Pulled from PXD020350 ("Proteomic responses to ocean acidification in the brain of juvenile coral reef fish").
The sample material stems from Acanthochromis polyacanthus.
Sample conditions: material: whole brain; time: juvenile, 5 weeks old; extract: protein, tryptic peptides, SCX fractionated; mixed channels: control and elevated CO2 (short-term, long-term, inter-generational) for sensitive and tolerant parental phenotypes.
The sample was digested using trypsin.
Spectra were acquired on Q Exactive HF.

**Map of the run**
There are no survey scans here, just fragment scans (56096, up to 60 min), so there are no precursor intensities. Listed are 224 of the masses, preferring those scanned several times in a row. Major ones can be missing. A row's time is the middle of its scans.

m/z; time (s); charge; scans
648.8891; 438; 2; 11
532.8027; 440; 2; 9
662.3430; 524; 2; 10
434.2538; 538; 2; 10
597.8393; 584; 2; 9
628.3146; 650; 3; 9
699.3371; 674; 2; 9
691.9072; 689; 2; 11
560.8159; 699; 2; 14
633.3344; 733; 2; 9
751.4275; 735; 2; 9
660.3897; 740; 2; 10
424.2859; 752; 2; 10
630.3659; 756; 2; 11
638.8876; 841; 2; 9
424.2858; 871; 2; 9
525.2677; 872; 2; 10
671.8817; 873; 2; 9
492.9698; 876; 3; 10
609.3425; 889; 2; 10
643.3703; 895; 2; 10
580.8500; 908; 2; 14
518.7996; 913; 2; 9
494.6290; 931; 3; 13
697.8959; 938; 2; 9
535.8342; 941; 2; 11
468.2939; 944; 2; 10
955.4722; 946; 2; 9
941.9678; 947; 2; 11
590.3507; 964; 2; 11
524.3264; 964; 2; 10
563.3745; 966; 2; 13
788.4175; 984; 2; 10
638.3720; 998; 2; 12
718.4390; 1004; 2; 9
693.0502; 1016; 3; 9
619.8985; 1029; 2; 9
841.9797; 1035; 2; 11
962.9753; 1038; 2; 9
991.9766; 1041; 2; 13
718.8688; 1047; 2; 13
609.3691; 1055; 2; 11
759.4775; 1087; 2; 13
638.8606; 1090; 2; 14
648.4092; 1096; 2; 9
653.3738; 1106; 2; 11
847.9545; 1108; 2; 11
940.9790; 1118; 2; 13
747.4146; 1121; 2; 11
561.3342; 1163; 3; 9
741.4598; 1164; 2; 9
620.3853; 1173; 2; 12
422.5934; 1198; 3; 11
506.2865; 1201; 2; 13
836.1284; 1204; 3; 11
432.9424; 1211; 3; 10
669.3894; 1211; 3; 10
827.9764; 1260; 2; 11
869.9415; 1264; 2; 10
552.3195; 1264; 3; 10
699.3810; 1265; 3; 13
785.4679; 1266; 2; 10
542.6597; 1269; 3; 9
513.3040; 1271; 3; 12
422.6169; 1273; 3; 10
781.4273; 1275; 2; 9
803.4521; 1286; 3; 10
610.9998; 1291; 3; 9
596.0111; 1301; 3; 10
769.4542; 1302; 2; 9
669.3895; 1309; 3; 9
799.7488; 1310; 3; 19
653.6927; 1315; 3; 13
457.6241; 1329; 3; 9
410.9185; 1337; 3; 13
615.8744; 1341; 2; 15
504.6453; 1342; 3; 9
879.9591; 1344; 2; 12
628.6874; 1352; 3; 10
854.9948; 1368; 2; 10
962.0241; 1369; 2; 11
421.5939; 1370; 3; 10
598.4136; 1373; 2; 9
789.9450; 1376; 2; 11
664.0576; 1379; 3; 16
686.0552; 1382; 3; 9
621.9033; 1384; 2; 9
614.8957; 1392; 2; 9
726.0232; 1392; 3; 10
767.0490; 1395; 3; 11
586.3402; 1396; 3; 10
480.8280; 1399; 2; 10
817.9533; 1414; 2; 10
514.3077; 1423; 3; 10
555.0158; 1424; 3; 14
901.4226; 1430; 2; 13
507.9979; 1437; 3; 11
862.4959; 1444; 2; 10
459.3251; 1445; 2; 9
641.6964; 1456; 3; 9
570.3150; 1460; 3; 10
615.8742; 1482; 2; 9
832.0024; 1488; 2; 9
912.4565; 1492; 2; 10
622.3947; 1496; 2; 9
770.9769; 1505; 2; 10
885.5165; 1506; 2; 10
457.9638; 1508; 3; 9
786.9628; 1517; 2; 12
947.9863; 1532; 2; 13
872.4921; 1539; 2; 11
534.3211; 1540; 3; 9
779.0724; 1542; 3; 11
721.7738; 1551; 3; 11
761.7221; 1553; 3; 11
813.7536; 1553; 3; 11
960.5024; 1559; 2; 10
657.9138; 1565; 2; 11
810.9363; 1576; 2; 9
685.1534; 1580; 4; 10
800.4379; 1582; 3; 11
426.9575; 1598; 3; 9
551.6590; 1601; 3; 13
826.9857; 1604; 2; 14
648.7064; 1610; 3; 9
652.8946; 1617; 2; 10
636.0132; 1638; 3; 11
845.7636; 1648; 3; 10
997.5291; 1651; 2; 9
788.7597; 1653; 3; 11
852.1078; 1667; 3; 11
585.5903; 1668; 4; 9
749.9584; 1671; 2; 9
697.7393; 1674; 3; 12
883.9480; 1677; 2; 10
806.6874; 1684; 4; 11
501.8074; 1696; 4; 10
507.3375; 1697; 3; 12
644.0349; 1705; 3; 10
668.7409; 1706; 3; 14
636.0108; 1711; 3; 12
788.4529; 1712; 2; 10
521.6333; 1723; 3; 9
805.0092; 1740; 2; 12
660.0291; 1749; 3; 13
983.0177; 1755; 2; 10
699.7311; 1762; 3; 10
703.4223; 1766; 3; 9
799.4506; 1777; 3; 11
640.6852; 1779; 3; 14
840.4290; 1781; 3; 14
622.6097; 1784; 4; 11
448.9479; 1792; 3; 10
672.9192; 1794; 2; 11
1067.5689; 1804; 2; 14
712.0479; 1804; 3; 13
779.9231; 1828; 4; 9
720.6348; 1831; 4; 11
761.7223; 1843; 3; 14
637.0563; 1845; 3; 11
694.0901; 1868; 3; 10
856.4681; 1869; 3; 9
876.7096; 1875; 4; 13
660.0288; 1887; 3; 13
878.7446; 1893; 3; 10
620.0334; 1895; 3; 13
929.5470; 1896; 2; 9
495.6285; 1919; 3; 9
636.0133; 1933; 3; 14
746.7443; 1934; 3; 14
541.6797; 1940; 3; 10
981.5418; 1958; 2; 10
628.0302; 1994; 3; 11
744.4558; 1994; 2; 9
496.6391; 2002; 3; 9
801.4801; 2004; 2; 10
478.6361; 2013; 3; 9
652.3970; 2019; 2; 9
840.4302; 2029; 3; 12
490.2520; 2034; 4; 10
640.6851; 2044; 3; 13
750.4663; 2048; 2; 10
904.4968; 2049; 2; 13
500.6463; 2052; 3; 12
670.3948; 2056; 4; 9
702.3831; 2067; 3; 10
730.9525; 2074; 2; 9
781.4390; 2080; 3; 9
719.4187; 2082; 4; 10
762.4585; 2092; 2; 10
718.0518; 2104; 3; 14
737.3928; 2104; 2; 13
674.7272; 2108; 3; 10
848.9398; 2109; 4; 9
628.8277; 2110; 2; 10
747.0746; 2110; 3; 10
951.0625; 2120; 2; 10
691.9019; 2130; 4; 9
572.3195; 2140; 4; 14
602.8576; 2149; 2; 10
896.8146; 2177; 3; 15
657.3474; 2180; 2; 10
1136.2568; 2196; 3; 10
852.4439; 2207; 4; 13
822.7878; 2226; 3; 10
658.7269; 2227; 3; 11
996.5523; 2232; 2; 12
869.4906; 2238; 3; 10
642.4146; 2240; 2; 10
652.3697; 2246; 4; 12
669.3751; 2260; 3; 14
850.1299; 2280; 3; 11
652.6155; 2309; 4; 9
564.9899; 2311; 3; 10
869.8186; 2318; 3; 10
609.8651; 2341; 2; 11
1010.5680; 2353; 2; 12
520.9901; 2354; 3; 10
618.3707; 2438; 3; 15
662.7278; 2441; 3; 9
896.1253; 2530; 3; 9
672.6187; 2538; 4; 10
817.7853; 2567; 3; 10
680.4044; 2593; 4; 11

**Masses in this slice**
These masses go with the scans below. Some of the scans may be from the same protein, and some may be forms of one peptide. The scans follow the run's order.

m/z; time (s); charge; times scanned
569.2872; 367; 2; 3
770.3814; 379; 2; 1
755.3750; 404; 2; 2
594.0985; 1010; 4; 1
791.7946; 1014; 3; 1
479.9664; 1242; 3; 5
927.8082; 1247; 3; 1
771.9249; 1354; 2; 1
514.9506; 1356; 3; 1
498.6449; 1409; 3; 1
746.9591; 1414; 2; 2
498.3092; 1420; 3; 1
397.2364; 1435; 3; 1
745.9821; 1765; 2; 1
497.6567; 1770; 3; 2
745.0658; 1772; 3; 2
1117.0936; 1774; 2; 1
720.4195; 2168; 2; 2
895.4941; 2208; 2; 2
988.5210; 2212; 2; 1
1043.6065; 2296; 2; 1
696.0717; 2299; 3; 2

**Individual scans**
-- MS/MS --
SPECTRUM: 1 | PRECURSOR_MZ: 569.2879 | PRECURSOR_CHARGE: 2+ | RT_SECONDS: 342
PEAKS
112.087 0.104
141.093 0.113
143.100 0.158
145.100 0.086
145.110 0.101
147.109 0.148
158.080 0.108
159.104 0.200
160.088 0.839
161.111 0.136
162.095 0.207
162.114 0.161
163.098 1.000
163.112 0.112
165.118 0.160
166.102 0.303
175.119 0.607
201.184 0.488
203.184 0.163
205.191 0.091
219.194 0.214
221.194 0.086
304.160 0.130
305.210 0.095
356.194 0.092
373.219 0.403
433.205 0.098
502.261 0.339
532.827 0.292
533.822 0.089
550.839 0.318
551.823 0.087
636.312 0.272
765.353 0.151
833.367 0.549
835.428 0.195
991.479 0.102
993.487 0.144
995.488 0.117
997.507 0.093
Assignment: [+304.2054]-SEDEPTR
Match probability: 0.85
Explained peaks:
- y1+ +R, 175.12
- y3+ +PT, 373.22
- y4+ +E, 502.26
- b3+ +[+304.2054]-SED, 636.31
- b4+ +E, 765.35
- y3-NH3+, 356.19
- Imm-R-NH3, 112.09
- cleaved tag, 305.21

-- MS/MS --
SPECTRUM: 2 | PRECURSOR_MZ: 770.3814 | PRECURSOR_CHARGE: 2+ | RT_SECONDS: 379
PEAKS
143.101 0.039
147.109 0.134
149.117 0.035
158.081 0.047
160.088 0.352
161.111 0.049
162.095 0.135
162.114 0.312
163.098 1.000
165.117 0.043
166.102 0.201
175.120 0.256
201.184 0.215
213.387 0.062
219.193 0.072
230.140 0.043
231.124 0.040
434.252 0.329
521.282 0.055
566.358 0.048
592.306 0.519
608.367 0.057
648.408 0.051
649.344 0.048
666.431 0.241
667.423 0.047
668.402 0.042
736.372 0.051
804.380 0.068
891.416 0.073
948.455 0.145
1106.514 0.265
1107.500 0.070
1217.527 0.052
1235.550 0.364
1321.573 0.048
Assignment: [+304.2054]-ESQSPDTSTQR
Match probability: 0.99
Explained peaks:
- y1+ +R, 175.12
- y5+, 592.31
- y7+ +PD, 804.38
- y8+ +S, 891.42
- y10+ +SQ, 1106.51
- b1+ +[+304.2054]-E, 434.25
- b2+ +S, 521.28
- b3+ +Q, 649.34
- b4+ +S, 736.37
- b6+ +PD, 948.46

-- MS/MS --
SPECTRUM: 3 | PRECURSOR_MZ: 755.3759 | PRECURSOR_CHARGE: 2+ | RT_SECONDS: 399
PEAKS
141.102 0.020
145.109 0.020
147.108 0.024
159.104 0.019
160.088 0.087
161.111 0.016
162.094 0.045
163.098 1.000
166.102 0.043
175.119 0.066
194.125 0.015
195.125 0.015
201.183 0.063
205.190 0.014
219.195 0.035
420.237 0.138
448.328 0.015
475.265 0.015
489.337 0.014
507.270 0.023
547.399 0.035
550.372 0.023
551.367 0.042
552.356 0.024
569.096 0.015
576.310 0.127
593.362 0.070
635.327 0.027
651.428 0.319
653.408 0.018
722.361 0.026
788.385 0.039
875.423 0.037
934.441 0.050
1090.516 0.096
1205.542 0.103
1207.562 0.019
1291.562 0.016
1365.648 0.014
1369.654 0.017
Assignment: [+304.2054]-DSQSPDTATQR
Match probability: 0.99
Explained peaks:
- y1+ +R, 175.12
- y4+ +ATQ, 475.27
- y5+ +T, 576.31
- y7+ +PD, 788.39
- y8+ +S, 875.42
- y10+ +SQ, 1090.52
- b1+ +[+304.2054]-D, 420.24
- b2+ +S, 507.27
- b3+ +Q, 635.33
- b4+ +S, 722.36
- b6+ +PD, 934.44
- b9+ +TAT, 1207.56

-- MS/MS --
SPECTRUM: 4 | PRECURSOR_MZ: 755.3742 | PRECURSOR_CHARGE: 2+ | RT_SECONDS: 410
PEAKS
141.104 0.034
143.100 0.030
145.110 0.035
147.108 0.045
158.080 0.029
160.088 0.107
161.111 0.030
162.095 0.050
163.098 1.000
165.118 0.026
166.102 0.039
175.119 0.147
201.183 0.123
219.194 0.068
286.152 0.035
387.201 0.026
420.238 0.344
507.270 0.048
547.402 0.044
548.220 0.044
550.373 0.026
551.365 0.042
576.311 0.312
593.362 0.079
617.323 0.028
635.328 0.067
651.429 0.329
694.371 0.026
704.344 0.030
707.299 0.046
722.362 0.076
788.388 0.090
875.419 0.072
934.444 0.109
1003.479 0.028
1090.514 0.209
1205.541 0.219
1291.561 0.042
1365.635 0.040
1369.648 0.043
The same precursor as scan 3 and at about the same time. The peaks in common include scan 3's b3+, b4+, b6+, y1+, y5+, y7+, y8+ and y10+.
Assignment: [+304.2054]-DSQSPDTATQR
Match probability: 0.99
Explained peaks:
- y1+ +R, 175.12
- y5+, 576.31
- y7+ +PD, 788.39
- y8+ +S, 875.42
- y9+ +Q, 1003.48
- y10+ +S, 1090.51
- b1+ +[+304.2054]-D, 420.24
- b2+ +S, 507.27
- b3+ +Q, 635.33
- b4+ +S, 722.36
- b6+ +PD, 934.44
- y2-NH3+, 286.15
- y3-NH3+, 387.20
- b3-H2O+, 617.32
- b4-H2O+, 704.34
- a4+, 694.37

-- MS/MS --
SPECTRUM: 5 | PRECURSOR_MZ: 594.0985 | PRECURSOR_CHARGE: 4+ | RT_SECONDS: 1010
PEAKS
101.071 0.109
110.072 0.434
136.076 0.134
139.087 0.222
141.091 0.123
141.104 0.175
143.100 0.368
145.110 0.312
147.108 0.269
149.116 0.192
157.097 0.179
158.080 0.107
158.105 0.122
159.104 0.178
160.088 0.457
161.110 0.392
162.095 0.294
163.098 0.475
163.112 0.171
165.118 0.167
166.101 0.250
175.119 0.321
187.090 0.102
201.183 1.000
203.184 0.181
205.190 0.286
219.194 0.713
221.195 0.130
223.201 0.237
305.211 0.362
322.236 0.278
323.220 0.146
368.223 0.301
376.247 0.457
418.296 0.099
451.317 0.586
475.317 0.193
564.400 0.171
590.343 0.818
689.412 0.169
Assignment: [+304.2054]-AVDVSGSPSK[+304.2054]DSAIK[+304.2054]
Match probability: 0.90
Explained peaks:
- y1+ +K[+304.2054], 451.32
- y2+ +I, 564.40
- b1+ +[+304.2054]-A, 376.25
- b2+ +V, 475.32
- b3+ +D, 590.34
- b4+ +V, 689.41
- cleaved tag, 305.21

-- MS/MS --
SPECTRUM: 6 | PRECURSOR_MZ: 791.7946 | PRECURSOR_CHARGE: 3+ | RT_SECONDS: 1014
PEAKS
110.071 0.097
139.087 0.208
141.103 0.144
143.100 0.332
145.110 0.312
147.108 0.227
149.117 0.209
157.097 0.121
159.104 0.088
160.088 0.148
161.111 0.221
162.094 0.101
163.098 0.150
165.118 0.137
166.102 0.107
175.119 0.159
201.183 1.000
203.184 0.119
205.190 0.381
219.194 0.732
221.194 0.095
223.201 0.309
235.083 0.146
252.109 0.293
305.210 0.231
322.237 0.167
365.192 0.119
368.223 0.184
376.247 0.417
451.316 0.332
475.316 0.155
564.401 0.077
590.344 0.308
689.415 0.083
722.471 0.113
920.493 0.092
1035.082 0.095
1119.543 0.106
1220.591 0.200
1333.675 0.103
The same neutral mass as scan 5, at another charge and at about the same time. Shared peaks include scan 5's b1+, b2+, b3+, b4+, y1+ and y2+.
Assignment: [+304.2054]-AVDVSGSPSK[+304.2054]DSAIK[+304.2054]
Match probability: 0.99
Explained peaks:
- y1+ +K[+304.2054], 451.32
- y2+ +I, 564.40
- y4+ +SA, 722.47
- b1+ +[+304.2054]-A, 376.25
- b2+ +V, 475.32
- b3+ +D, 590.34
- b4+ +V, 689.42
- b7+ +SGS, 920.49
- cleaved tag, 305.21

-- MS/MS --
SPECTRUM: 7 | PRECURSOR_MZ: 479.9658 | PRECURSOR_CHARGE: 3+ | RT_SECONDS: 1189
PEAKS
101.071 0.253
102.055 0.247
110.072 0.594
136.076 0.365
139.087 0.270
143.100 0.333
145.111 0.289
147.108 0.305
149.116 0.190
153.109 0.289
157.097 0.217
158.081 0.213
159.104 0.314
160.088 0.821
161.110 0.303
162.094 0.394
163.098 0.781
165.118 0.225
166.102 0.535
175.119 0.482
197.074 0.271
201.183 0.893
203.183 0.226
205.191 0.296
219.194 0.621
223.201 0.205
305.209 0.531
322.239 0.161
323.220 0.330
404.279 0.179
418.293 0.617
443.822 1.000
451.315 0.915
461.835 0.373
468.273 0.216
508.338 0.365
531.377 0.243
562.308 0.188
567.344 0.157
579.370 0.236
Assignment: [+304.2054]-LIQEAAGK[+304.2054]
Match probability: 0.98
Explained peaks:
- y1+ +K[+304.2054], 451.32
- y2+ +G, 508.34
- y3+ +A, 579.37
- b1+ +[+304.2054]-L, 418.29
- b2+ +I, 531.38
- Imm-Q, 101.07
- Imm-E, 102.06
- cleaved tag, 305.21

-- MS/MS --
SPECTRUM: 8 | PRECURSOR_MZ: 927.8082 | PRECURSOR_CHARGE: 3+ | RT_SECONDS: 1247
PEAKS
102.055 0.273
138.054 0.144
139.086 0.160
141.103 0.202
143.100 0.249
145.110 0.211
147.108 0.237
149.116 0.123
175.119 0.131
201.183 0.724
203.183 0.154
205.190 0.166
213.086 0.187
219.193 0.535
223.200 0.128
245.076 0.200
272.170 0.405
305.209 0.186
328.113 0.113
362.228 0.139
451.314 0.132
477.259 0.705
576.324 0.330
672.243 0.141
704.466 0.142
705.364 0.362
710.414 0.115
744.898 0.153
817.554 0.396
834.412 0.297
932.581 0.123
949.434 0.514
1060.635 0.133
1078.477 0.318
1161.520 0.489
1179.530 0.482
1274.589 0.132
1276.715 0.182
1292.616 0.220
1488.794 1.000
Assignment: [+304.2054]-GDVEEDETIPDSEQDIK[+304.2054]PR picked at isotope +1
Match probability: 0.99
Explained peaks:
- y1+ +R, 175.12
- y2+ +P, 272.17
- y3+ +K[+304.2054], 704.47
- y4+ +I, 817.55
- y5+ +D, 932.58
- y6+ +Q, 1060.64
- y8+ +SE, 1276.72
- y10+ +PD, 1488.79
- y10++, 744.90
- b1+ +[+304.2054]-G, 362.23
- b2+ +D, 477.26
- b3+ +V, 576.32
- b4+ +E, 705.36
- b5+ +E, 834.41
- b6+ +D, 949.43
- b7+ +E, 1078.48
- b8+ +T, 1179.53
- b9+ +I, 1292.62
- b8-H2O+, 1161.52
- b9-H2O+, 1274.59
- internal PD, 213.09
- internal ED, 245.08
- internal PDSEQD, 672.24
- Imm-E, 102.06
- cleaved tag, 305.21

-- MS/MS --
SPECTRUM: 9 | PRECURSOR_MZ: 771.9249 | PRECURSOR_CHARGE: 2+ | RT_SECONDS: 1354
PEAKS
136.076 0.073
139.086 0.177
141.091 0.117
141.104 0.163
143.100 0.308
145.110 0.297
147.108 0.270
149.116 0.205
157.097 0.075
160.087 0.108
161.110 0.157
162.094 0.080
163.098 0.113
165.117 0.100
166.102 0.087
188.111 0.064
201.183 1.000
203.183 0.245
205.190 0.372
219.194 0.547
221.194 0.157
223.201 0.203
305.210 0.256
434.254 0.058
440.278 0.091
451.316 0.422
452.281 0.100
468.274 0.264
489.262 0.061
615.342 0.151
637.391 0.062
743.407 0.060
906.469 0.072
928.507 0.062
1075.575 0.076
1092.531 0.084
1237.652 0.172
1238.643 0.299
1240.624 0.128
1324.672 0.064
Assignment: [+304.2054]-YFAGYADK[+304.2054]
Match probability: 0.99
Explained peaks:
- y1+ +K[+304.2054], 451.32
- y3+ +AD, 637.39
- y6+ +AGY, 928.51
- y7+ +F, 1075.58
- b1+ +[+304.2054]-Y, 468.27
- b2+ +F, 615.34
- b4+ +AG, 743.41
- b5+ +Y, 906.47
- b7+ +AD, 1092.53
- a1+, 440.28
- Imm-Y, 136.08

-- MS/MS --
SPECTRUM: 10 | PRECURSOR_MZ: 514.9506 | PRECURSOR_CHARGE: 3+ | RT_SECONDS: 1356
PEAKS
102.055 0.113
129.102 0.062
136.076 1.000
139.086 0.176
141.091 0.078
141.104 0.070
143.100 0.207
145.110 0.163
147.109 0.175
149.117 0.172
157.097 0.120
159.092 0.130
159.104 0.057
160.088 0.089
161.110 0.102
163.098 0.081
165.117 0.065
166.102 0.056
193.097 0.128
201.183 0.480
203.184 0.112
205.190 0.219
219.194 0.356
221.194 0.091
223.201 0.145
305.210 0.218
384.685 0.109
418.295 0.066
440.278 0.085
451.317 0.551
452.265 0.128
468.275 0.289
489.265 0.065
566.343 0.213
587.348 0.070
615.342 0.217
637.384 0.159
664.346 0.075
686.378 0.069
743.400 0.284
The same neutral mass as scan 9, in a different charge state and at about the same time. The peaks in common include that scan's b1+, b2+, b4+, y1+ and y3+.
Assignment: [+304.2054]-YFAGYADK[+304.2054]
Match probability: 0.99
Explained peaks:
- y1+ +K[+304.2054], 451.32
- y2+ +D, 566.34
- y3+ +A, 637.38
- b1+ +[+304.2054]-Y, 468.28
- b2+ +F, 615.34
- b3+ +A, 686.38
- b4+ +G, 743.40
- a1+, 440.28
- a2+, 587.35
- Imm-Y, 136.08
- cleaved tag, 305.21

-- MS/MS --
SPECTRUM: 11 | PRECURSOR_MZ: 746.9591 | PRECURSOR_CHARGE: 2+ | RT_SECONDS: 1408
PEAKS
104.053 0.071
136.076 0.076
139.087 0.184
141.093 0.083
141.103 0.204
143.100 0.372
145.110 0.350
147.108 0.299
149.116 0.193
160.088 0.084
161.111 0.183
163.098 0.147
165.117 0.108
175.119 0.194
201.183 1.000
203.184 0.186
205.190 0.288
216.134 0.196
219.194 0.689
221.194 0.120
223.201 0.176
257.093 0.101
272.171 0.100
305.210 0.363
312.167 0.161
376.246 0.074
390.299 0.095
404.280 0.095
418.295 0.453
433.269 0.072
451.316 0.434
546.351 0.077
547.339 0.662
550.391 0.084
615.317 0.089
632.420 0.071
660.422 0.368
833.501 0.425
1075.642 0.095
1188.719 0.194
Assignment: [+304.2054]-IEIPGEVK[+304.2054]
Match probability: 0.99
Explained peaks:
- y1+ +K[+304.2054], 451.32
- y2+ +V, 550.39
- y5+ +PGE, 833.50
- y7+ +EI, 1075.64
- b1+ +[+304.2054]-I, 418.30
- b2+ +E, 547.34
- b3+ +I, 660.42
- a1+, 390.30
- a3+, 632.42
- cleaved tag, 305.21

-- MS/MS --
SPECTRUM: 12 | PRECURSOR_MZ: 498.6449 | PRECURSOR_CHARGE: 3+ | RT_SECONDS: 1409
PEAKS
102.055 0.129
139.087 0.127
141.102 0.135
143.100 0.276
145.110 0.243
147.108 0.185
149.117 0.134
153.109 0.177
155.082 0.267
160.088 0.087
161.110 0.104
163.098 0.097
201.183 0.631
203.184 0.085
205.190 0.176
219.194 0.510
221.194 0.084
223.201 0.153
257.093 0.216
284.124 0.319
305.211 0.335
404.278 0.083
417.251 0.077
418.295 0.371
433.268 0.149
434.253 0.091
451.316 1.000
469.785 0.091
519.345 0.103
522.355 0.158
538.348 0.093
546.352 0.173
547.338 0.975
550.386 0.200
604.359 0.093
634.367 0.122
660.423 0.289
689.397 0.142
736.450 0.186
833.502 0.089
Assignment: [+304.2054]-IEIPGEVK[+304.2054] picked at isotope +1
Match probability: 0.99
Explained peaks:
- y1+ +K[+304.2054], 451.32
- y2+ +V, 550.39
- y4+ +GE, 736.45
- y5+ +P, 833.50
- y5++, 417.25
- b1+ +[+304.2054]-I, 418.30
- b2+ +E, 547.34
- b3+ +I, 660.42
- a2+, 519.35
- internal PGE, 284.12
- Imm-E, 102.06
- cleaved tag, 305.21

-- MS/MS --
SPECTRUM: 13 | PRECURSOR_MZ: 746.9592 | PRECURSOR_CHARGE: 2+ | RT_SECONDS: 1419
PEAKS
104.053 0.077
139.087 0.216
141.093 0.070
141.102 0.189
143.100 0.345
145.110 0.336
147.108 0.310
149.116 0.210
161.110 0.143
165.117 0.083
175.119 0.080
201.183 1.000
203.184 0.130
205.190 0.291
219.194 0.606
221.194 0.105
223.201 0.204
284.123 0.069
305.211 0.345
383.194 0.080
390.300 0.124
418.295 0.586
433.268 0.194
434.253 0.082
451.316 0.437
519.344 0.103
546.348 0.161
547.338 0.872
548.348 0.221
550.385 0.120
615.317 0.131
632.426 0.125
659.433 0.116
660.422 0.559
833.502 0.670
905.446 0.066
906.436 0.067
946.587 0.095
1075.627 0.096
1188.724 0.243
The same precursor as scan 11 and at about the same time. The peaks in common include that scan's b1+, b2+, b3+, y1+, y2+, y5+ and y7+.
Assignment: [+304.2054]-IEIPGEVK[+304.2054]
Match probability: 0.99
Explained peaks:
- y1+ +K[+304.2054], 451.32
- y2+ +V, 550.39
- y5+ +PGE, 833.50
- y6+ +I, 946.59
- y7+ +E, 1075.63
- b1+ +[+304.2054]-I, 418.30
- b2+ +E, 547.34
- b3+ +I, 660.42
- a1+, 390.30
- a2+, 519.34
- a3+, 632.43
- internal PGE, 284.12
- internal PGEV, 383.19
- cleaved tag, 305.21

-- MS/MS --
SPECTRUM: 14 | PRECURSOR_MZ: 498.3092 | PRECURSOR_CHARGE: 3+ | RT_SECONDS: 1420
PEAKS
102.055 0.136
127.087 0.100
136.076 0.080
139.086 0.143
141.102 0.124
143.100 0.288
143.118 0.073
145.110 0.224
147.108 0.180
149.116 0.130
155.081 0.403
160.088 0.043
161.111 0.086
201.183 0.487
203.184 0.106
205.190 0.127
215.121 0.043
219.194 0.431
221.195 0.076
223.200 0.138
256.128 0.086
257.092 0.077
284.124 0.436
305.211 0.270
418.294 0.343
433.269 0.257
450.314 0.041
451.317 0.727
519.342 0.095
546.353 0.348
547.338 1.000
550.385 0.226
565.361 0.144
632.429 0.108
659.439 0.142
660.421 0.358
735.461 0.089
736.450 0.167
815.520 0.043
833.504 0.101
The same neutral mass as scan 13, in a different charge state and at about the same time. Shared peaks include that scan's b1+, b2+, b3+, y1+, y2+ and y5+.
Assignment: [+304.2054]-IEIPGEVK[+304.2054]
Match probability: 0.99
Explained peaks:
- y1+ +K[+304.2054], 451.32
- y2+ +V, 550.39
- y4+ +GE, 736.45
- y5+ +P, 833.50
- b1+ +[+304.2054]-I, 418.29
- b2+ +E, 547.34
- b3+ +I, 660.42
- a2+, 519.34
- a3+, 632.43
- internal PGE, 284.12
- Imm-E, 102.06
- cleaved tag, 305.21

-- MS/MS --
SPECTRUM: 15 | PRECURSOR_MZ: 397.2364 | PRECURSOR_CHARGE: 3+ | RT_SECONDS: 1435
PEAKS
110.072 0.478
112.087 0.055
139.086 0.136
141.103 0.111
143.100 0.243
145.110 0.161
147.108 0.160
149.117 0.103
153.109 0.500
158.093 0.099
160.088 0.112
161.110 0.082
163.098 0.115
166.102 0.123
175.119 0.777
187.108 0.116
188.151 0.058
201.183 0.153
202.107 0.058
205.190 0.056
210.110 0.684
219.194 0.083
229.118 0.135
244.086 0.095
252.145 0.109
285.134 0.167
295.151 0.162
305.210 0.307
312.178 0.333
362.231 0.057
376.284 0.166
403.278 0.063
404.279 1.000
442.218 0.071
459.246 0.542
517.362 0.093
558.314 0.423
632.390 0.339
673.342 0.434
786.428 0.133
Assignment: [+304.2054]-VLDVFHR
Match probability: 0.99
Explained peaks:
- y1+ +R, 175.12
- y2+ +H, 312.18
- y3+ +F, 459.25
- y4+ +V, 558.31
- y5+ +D, 673.34
- y6+ +L, 786.43
- b1+ +[+304.2054]-V, 404.28
- b2+ +L, 517.36
- b3+ +D, 632.39
- y1-NH3+, 158.09
- y2-NH3+, 295.15
- y3-NH3+, 442.22
- a1+, 376.28
- internal LD, 229.12
- internal FH, 285.13
- Imm-H, 110.07
- Imm-R-NH3, 112.09
- cleaved tag, 305.21

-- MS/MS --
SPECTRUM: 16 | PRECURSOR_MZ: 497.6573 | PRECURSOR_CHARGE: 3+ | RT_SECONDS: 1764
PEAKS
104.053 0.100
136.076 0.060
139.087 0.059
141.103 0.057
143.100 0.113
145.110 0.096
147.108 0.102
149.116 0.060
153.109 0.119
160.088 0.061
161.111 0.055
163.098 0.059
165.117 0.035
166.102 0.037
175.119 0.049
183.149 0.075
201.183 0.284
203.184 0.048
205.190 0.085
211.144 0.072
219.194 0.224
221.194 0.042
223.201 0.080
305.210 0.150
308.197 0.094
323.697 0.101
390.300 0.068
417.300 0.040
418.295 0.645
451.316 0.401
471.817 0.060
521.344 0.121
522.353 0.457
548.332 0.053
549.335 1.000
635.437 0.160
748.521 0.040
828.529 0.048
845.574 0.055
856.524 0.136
Assignment: [+304.2054]-LMPPLIAK[+304.2054]
Match probability: 0.99
Explained peaks:
- y1+ +K[+304.2054], 451.32
- y2+ +A, 522.35
- y3+ +I, 635.44
- y4+ +L, 748.52
- y5+ +P, 845.57
- y6++ +P, 471.82
- b1+ +[+304.2054]-L, 418.30
- b2+ +M, 549.34
- b5+ +PPL, 856.52
- a1+, 390.30
- a2+, 521.34
- a5+, 828.53
- internal PL-CO, 183.15
- internal PL, 211.14
- internal PPL, 308.20
- Imm-M, 104.05
- cleaved tag, 305.21

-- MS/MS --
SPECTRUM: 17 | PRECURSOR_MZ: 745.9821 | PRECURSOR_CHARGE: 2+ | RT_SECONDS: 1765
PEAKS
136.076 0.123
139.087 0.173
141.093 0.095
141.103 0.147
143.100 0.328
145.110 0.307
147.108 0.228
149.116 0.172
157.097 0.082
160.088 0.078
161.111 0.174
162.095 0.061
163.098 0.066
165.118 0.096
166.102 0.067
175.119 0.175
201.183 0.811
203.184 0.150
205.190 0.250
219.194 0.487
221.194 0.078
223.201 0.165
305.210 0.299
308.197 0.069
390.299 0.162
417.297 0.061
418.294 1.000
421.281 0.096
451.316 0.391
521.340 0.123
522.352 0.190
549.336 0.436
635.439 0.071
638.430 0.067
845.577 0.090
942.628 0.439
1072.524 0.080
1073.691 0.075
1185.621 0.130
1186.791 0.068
The same neutral mass as scan 16, in a different charge state and at about the same time. The peaks in common include scan 16's b1+, b2+, y1+, y2+, y3+ and y5+.
Assignment: [+304.2054]-LMPPLIAK[+304.2054]
Match probability: 0.99
Explained peaks:
- y1+ +K[+304.2054], 451.32
- y2+ +A, 522.35
- y3+ +I, 635.44
- y5+ +PL, 845.58
- y6+ +P, 942.63
- b1+ +[+304.2054]-L, 418.29
- b2+ +M, 549.34
- a1+, 390.30
- a2+, 521.34
- internal PPL, 308.20
- internal PPLI, 421.28
- cleaved tag, 305.21

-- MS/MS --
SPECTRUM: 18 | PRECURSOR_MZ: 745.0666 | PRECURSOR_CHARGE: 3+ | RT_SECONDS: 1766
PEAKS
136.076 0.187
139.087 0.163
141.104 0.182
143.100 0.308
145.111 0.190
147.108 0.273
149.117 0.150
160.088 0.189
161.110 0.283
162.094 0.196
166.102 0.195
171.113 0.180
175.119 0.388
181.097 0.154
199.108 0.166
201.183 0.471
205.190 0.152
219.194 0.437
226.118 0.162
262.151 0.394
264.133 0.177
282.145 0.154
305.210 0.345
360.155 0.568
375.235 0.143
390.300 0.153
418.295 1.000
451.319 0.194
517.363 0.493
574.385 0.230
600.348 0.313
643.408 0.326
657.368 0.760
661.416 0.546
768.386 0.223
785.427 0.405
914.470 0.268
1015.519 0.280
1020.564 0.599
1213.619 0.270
Assignment: [+304.2054]-IVGSPFDPTTEQGPQISR
Match probability: 0.99
Explained peaks:
- y1+ +R, 175.12
- y2+ +S, 262.15
- y3+ +I, 375.24
- y5+ +PQ, 600.35
- y6+ +G, 657.37
- y7+ +Q, 785.43
- y8+ +E, 914.47
- y9+ +T, 1015.52
- y11+ +PT, 1213.62
- b1+ +[+304.2054]-I, 418.30
- b2+ +V, 517.36
- b3+ +G, 574.39
- b4+ +S, 661.42
- b7+ +PFD, 1020.56
- b4-H2O+, 643.41
- a1+, 390.30
- internal PT-CO, 171.11
- internal PT-H2O, 181.10
- internal PT, 199.11
- internal PQ, 226.12
- internal PFD, 360.16
- cleaved tag, 305.21

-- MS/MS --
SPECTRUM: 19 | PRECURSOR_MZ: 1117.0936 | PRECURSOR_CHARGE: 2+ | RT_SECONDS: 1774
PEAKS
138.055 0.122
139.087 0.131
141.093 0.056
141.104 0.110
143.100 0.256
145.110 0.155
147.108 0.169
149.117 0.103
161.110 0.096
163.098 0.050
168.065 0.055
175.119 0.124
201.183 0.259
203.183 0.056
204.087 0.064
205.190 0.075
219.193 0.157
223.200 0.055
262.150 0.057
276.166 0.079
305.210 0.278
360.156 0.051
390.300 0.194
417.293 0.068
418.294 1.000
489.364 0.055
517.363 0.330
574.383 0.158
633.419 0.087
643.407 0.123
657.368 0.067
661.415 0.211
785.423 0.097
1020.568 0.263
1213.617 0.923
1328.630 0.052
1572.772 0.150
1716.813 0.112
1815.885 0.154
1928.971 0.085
The same neutral mass as scan 18, at another charge and at about the same time. Shared peaks include scan 18's b3+, b4+, b7+, y1+, y2+, y6+, y7+ and y11+.
Assignment: [+304.2054]-IVGSPFDPTTEQGPQISR
Match probability: 0.99
Explained peaks:
- y1+ +R, 175.12
- y2+ +S, 262.15
- y6+, 657.37
- y7+ +Q, 785.42
- y11+, 1213.62
- y12+ +D, 1328.63
- y14+ +PF, 1572.77
- y16+ +GS, 1716.81
- y17+ +V, 1815.89
- b1+ +[+304.2054]-I, 418.29
- b2+ +V, 517.36
- b3+ +G, 574.38
- b4+ +S, 661.42
- b7+ +PFD, 1020.57
- b4-H2O+, 643.41
- a1+, 390.30
- a2+, 489.36
- a4+, 633.42
- internal PFD, 360.16
- cleaved tag, 305.21

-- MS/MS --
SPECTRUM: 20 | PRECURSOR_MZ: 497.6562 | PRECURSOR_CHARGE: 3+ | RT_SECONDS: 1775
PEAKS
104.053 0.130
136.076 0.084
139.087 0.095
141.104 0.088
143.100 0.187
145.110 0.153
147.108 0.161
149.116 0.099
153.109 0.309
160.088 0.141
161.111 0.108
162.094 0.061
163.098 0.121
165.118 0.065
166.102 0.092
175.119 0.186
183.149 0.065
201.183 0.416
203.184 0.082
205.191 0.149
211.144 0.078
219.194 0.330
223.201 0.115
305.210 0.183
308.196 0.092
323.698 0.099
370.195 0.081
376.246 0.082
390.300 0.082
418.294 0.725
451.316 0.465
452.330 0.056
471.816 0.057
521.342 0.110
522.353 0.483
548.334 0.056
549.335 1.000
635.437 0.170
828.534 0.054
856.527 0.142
The same neutral mass as scan 17, in a different charge state and at about the same time. The peaks in common include scan 17's b1+, b2+, y1+, y2+ and y3+.
Assignment: [+304.2054]-LMPPLIAK[+304.2054]
Match probability: 0.99
Explained peaks:
- y1+ +K[+304.2054], 451.32
- y2+ +A, 522.35
- y3+ +I, 635.44
- y6++ +PPL, 471.82
- b1+ +[+304.2054]-L, 418.29
- b2+ +M, 549.34
- b5+ +PPL, 856.53
- a1+, 390.30
- a2+, 521.34
- a5+, 828.53
- internal PL-CO, 183.15
- internal PL, 211.14
- internal PPL, 308.20
- Imm-M, 104.05
- cleaved tag, 305.21

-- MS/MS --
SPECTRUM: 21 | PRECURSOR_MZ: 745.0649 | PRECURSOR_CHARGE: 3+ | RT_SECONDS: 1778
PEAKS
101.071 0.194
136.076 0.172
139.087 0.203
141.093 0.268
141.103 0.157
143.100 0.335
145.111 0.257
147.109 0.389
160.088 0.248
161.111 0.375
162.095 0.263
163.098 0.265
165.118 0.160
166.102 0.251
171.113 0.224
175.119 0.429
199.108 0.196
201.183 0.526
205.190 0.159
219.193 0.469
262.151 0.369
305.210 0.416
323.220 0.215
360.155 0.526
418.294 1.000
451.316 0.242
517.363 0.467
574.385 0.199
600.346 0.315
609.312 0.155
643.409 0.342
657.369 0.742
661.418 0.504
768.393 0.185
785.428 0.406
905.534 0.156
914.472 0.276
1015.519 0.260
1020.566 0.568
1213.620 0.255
Same neutral mass as scan 19, at another charge and at about the same time. The peaks in common include scan 19's b3+, b4+, b7+, y1+, y2+, y6+, y7+ and y11+.
Assignment: [+304.2054]-IVGSPFDPTTEQGPQISR
Match probability: 0.99
Explained peaks:
- y1+ +R, 175.12
- y2+ +S, 262.15
- y5+ +PQI, 600.35
- y6+ +G, 657.37
- y7+ +Q, 785.43
- y8+ +E, 914.47
- y9+ +T, 1015.52
- y11+ +PT, 1213.62
- b1+ +[+304.2054]-I, 418.29
- b2+ +V, 517.36
- b3+ +G, 574.39
- b4+ +S, 661.42
- b6+ +PF, 905.53
- b7+ +D, 1020.57
- y7-NH3+, 768.39
- b4-H2O+, 643.41
- internal PT-CO, 171.11
- internal PT, 199.11
- internal PFD, 360.16
- Imm-Q, 101.07
- cleaved tag, 305.21

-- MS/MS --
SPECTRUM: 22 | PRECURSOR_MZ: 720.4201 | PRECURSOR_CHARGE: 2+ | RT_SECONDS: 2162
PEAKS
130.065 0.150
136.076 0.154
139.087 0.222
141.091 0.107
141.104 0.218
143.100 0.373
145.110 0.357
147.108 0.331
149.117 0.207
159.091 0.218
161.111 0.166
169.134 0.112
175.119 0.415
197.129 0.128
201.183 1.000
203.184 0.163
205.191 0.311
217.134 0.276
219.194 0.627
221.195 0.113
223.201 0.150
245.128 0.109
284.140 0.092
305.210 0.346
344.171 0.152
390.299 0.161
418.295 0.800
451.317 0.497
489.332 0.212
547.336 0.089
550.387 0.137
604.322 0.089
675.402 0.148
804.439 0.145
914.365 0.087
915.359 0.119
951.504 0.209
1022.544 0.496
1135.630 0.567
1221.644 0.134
Assignment: [+304.2054]-LAFSLGSVWR
Match probability: 0.99
Explained peaks:
- y1+ +R, 175.12
- y5+, 604.32
- y7+ +SL, 804.44
- y8+ +F, 951.50
- y9+ +A, 1022.54
- b1+ +[+304.2054]-L, 418.30
- b2+ +A, 489.33
- y2-NH3+, 344.17
- a1+, 390.30
- Imm-W, 159.09

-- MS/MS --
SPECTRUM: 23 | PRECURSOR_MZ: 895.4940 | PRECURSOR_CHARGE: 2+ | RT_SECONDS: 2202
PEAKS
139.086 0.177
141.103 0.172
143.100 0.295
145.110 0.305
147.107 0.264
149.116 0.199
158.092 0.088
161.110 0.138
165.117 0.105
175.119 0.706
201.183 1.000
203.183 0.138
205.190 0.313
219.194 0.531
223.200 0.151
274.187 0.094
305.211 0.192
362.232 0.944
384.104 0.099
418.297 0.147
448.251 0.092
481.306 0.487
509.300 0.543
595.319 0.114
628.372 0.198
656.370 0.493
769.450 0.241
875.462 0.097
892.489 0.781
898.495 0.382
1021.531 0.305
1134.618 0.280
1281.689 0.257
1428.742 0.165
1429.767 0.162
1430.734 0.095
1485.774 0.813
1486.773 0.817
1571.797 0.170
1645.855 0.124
Assignment: [+304.2054]-GFFIEPTVFSSVR
Match probability: 0.99
Explained peaks:
- y1+ +R, 175.12
- y2+ +V, 274.19
- y4+ +SS, 448.25
- y5+ +F, 595.32
- y8+ +PTV, 892.49
- y9+ +E, 1021.53
- y10+ +I, 1134.62
- y11+ +F, 1281.69
- y12+ +F, 1428.74
- b1+ +[+304.2054]-G, 362.23
- b2+ +F, 509.30
- b3+ +F, 656.37
- b4+ +I, 769.45
- b5+ +E, 898.50
- b10+, 1429.77
- y1-NH3+, 158.09
- y8-NH3+, 875.46
- a2+, 481.31
- a3+, 628.37
- cleaved tag, 305.21

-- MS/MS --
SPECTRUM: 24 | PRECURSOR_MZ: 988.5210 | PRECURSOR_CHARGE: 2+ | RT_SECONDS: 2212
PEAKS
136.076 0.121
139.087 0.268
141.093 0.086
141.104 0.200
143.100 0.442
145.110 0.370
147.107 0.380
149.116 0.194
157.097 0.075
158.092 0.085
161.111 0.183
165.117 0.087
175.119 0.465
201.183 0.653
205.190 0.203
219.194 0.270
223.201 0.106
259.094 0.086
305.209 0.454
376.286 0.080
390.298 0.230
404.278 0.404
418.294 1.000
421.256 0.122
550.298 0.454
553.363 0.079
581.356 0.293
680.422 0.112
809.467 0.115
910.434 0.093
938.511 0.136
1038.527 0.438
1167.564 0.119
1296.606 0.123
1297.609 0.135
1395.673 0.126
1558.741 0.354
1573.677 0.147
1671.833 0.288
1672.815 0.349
Assignment: [+304.2054]-IYVEEPLYDEFVR
Match probability: 0.99
Explained peaks:
- y1+ +R, 175.12
- y3+ +FV, 421.26
- y4+ +E, 550.30
- y8+, 1038.53
- y9+ +E, 1167.56
- y10+ +E, 1296.61
- y11+ +V, 1395.67
- y12+ +Y, 1558.74
- b1+ +[+304.2054]-I, 418.29
- b2+ +Y, 581.36
- b3+ +V, 680.42
- b4+ +E, 809.47
- b5+ +E, 938.51
- y1-NH3+, 158.09
- a1+, 390.30
- a2+, 553.36
- internal EE, 259.09
- Imm-Y, 136.08
- cleaved tag, 305.21
- y10+ iso1, 1297.61

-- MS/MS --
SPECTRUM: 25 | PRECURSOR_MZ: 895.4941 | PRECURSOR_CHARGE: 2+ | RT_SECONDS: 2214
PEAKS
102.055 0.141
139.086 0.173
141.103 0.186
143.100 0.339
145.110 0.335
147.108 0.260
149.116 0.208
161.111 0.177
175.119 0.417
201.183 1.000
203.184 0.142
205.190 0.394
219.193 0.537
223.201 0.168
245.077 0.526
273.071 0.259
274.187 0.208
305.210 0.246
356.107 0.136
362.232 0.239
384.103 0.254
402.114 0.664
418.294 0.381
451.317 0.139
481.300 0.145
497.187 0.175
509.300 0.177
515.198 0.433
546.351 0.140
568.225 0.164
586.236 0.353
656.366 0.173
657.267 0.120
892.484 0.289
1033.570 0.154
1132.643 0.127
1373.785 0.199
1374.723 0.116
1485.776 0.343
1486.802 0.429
Same precursor as scan 23 and at about the same time. Recurring here: scan 23's b1+, b2+, b3+, y1+, y2+ and y8+.
Assignment: [+304.2054]-GFFIEPTVFSSVR
Match probability: 0.90
Explained peaks:
- y1+ +R, 175.12
- y2+ +V, 274.19
- y8+, 892.48
- b1+ +[+304.2054]-G, 362.23
- b2+ +F, 509.30
- b3+ +F, 656.37
- a2+, 481.30
- Imm-E, 102.06
- cleaved tag, 305.21

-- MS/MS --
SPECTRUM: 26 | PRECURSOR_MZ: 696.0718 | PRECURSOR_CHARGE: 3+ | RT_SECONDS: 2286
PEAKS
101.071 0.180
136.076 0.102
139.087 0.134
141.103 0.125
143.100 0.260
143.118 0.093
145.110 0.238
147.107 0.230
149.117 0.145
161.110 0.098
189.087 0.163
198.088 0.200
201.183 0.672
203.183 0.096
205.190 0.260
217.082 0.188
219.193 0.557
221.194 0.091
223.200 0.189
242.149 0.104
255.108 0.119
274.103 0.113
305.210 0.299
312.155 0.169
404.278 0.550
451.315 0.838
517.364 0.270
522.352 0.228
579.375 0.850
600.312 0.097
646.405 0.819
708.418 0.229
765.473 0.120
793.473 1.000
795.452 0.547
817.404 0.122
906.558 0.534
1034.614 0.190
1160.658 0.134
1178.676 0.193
Assignment: [+304.2054]-VLEFIQSGISEGAK[+304.2054]
Match probability: 0.99
Explained peaks:
- y1+ +K[+304.2054], 451.32
- y2+ +A, 522.35
- y3+ +G, 579.38
- y4+ +E, 708.42
- y5+ +S, 795.45
- b1+ +[+304.2054]-V, 404.28
- b2+ +L, 517.36
- b3+ +E, 646.41
- b4+ +F, 793.47
- b5+ +I, 906.56
- b6+ +Q, 1034.61
- b8+ +SG, 1178.68
- b8-H2O+, 1160.66
- a4+, 765.47
- internal SE-CO, 189.09
- internal SE, 217.08
- internal IQ, 242.15
- internal SEG, 274.10
- Imm-Q, 101.07
- cleaved tag, 305.21

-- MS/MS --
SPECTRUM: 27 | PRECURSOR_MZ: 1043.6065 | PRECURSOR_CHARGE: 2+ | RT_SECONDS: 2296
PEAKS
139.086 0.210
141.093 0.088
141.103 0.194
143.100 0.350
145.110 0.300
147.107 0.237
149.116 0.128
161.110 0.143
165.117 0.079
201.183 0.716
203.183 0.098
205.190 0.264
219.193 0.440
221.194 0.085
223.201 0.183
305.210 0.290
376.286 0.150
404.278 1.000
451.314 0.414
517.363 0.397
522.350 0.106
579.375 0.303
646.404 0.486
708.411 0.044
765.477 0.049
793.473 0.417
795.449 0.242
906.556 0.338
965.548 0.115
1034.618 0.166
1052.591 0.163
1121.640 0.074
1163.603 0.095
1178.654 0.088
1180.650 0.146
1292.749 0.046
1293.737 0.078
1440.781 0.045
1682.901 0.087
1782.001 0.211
The same neutral mass as scan 26, at another charge and at about the same time. Shared peaks include that scan's b5+, b6+, b8+, y1+, y2+, y3+, y4+ and y5+.
Assignment: [+304.2054]-VLEFIQSGISEGAK[+304.2054]
Match probability: 0.99
Explained peaks:
- y1+ +K[+304.2054], 451.31
- y2+ +A, 522.35
- y3+ +G, 579.38
- y4+ +E, 708.41
- y5+ +S, 795.45
- y7+ +GI, 965.55
- y8+ +S, 1052.59
- y9+ +Q, 1180.65
- y10+ +I, 1293.74
- y11+ +F, 1440.78
- y13+ +LE, 1682.90
- b1+ +[+304.2054]-V, 404.28
- b2+ +L, 517.36
- b3+ +E, 646.40
- b4+ +F, 793.47
- b5+ +I, 906.56
- b6+ +Q, 1034.62
- b7+ +S, 1121.64
- b8+ +G, 1178.65
- y9-NH3+, 1163.60
- a1+, 376.29
- a4+, 765.48
- cleaved tag, 305.21

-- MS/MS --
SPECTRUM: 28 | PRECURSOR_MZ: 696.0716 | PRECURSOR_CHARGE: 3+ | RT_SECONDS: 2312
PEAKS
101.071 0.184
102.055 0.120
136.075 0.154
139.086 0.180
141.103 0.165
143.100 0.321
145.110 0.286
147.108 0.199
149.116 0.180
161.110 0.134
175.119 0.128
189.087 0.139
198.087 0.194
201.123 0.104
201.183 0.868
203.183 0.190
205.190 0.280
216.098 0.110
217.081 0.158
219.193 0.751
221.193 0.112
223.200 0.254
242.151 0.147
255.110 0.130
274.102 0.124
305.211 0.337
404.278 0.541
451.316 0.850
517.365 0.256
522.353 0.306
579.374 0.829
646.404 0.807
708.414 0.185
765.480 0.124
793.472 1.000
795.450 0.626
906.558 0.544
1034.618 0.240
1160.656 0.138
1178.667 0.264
The same precursor as scan 26 and at about the same time. The peaks in common include scan 26's b5+, b6+, b8+, y1+, y2+, y3+, y4+ and y5+.
Assignment: [+304.2054]-VLEFIQSGISEGAK[+304.2054]
Match probability: 0.99
Explained peaks:
- y1+ +K[+304.2054], 451.32
- y2+ +A, 522.35
- y3+ +G, 579.37
- y4+ +E, 708.41
- y5+ +S, 795.45
- b1+ +[+304.2054]-V, 404.28
- b2+ +L, 517.37
- b3+ +E, 646.40
- b4+ +F, 793.47
- b5+ +I, 906.56
- b6+ +Q, 1034.62
- b8+ +SG, 1178.67
- b8-H2O+, 1160.66
- a4+, 765.48
- internal SE-CO, 189.09
- internal QS-H2O, 198.09
- internal IS, 201.12
- internal QS, 216.10
- internal SE, 217.08
- internal IQ, 242.15
- internal SEG, 274.10
- Imm-Q, 101.07
- Imm-E, 102.06
- cleaved tag, 305.21

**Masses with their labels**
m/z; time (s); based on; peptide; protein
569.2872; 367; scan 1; [+304.2054]-SEDEPTR; Transportin 2 (A0A3Q1GEB3)
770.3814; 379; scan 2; [+304.2054]-ESQSPDTSTQR; a variant or close relative of Transportin 2 (A0A3Q1GEB3)
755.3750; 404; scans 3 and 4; [+304.2054]-DSQSPDTATQR; Transportin 2 (A0A3Q1GEB3)
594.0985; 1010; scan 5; [+304.2054]-AVDVSGSPSK[+304.2054]DSAIK[+304.2054]; Tetraspanin (A0A3Q1HJK0)
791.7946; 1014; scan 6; [+304.2054]-AVDVSGSPSK[+304.2054]DSAIK[+304.2054]; Tetraspanin (A0A3Q1HJK0)
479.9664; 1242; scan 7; [+304.2054]-LIQEAAGK[+304.2054]; Aldehyde dehydrogenase 1 family, member A2 (A0A3Q1GAD4)
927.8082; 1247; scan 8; [+304.2054]-GDVEEDETIPDSEQDIK[+304.2054]PR picked at isotope +1; Transportin 2 (A0A3Q1GEB3)
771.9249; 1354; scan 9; [+304.2054]-YFAGYADK[+304.2054]; Aldehyde dehydrogenase 1 family, member A2 (A0A3Q1GAD4)
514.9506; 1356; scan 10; [+304.2054]-YFAGYADK[+304.2054]; Aldehyde dehydrogenase 1 family, member A2 (A0A3Q1GAD4)
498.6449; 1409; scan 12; [+304.2054]-IEIPGEVK[+304.2054] picked at isotope +1; Aldehyde dehydrogenase 1 family, member A2 (A0A3Q1GAD4)
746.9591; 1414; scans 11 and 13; [+304.2054]-IEIPGEVK[+304.2054]; Aldehyde dehydrogenase 1 family, member A2 (A0A3Q1GAD4)
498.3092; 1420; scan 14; [+304.2054]-IEIPGEVK[+304.2054]; Aldehyde dehydrogenase 1 family, member A2 (A0A3Q1GAD4)
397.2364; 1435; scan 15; [+304.2054]-VLDVFHR; Tetraspanin (A0A3Q1HJK0)
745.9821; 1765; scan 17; [+304.2054]-LMPPLIAK[+304.2054]; Transportin 2 (A0A3Q1GEB3)
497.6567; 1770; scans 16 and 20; [+304.2054]-LMPPLIAK[+304.2054]; Transportin 2 (A0A3Q1GEB3)
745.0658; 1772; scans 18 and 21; [+304.2054]-IVGSPFDPTTEQGPQISR; Aldehyde dehydrogenase 1 family, member A2 (A0A3Q1GAD4)
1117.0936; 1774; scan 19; [+304.2054]-IVGSPFDPTTEQGPQISR; Aldehyde dehydrogenase 1 family, member A2 (A0A3Q1GAD4)
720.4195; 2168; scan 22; [+304.2054]-LAFSLGSVWR; Aldehyde dehydrogenase 1 family, member A2 (A0A3Q1GAD4)
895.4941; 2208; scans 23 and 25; [+304.2054]-GFFIEPTVFSSVR; Aldehyde dehydrogenase 1 family, member A2 (A0A3Q1GAD4)
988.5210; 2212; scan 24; [+304.2054]-IYVEEPLYDEFVR; Aldehyde dehydrogenase 1 family, member A2 (A0A3Q1GAD4)
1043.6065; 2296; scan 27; [+304.2054]-VLEFIQSGISEGAK[+304.2054]; Aldehyde dehydrogenase 1 family, member A2 (A0A3Q1GAD4)
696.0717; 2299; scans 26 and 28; [+304.2054]-VLEFIQSGISEGAK[+304.2054]; Aldehyde dehydrogenase 1 family, member A2 (A0A3Q1GAD4)

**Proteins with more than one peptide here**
- Scans 1, 2, 3, 4, 8, 16, 17 and 20: 5 peptides of Transportin 2 (A0A3Q1GEB3) or of its close relatives.
- Scans 5, 6 and 15: 2 peptides of Tetraspanin (A0A3Q1HJK0). These scans cover residues 134-155 of its 238 residues.
- Scans 7, 9, 10, 11, 12, 13, 14, 18, 19, 21, 22, 23, 24, 25, 26, 27 and 28: 8 peptides of Aldehyde dehydrogenase 1 family, member A2 (A0A3Q1GAD4). These scans cover residues 6-13, 86-95, 149-156, 270-277, 326-338, 348-365, 371-384 and 396-408 of its 518 residues.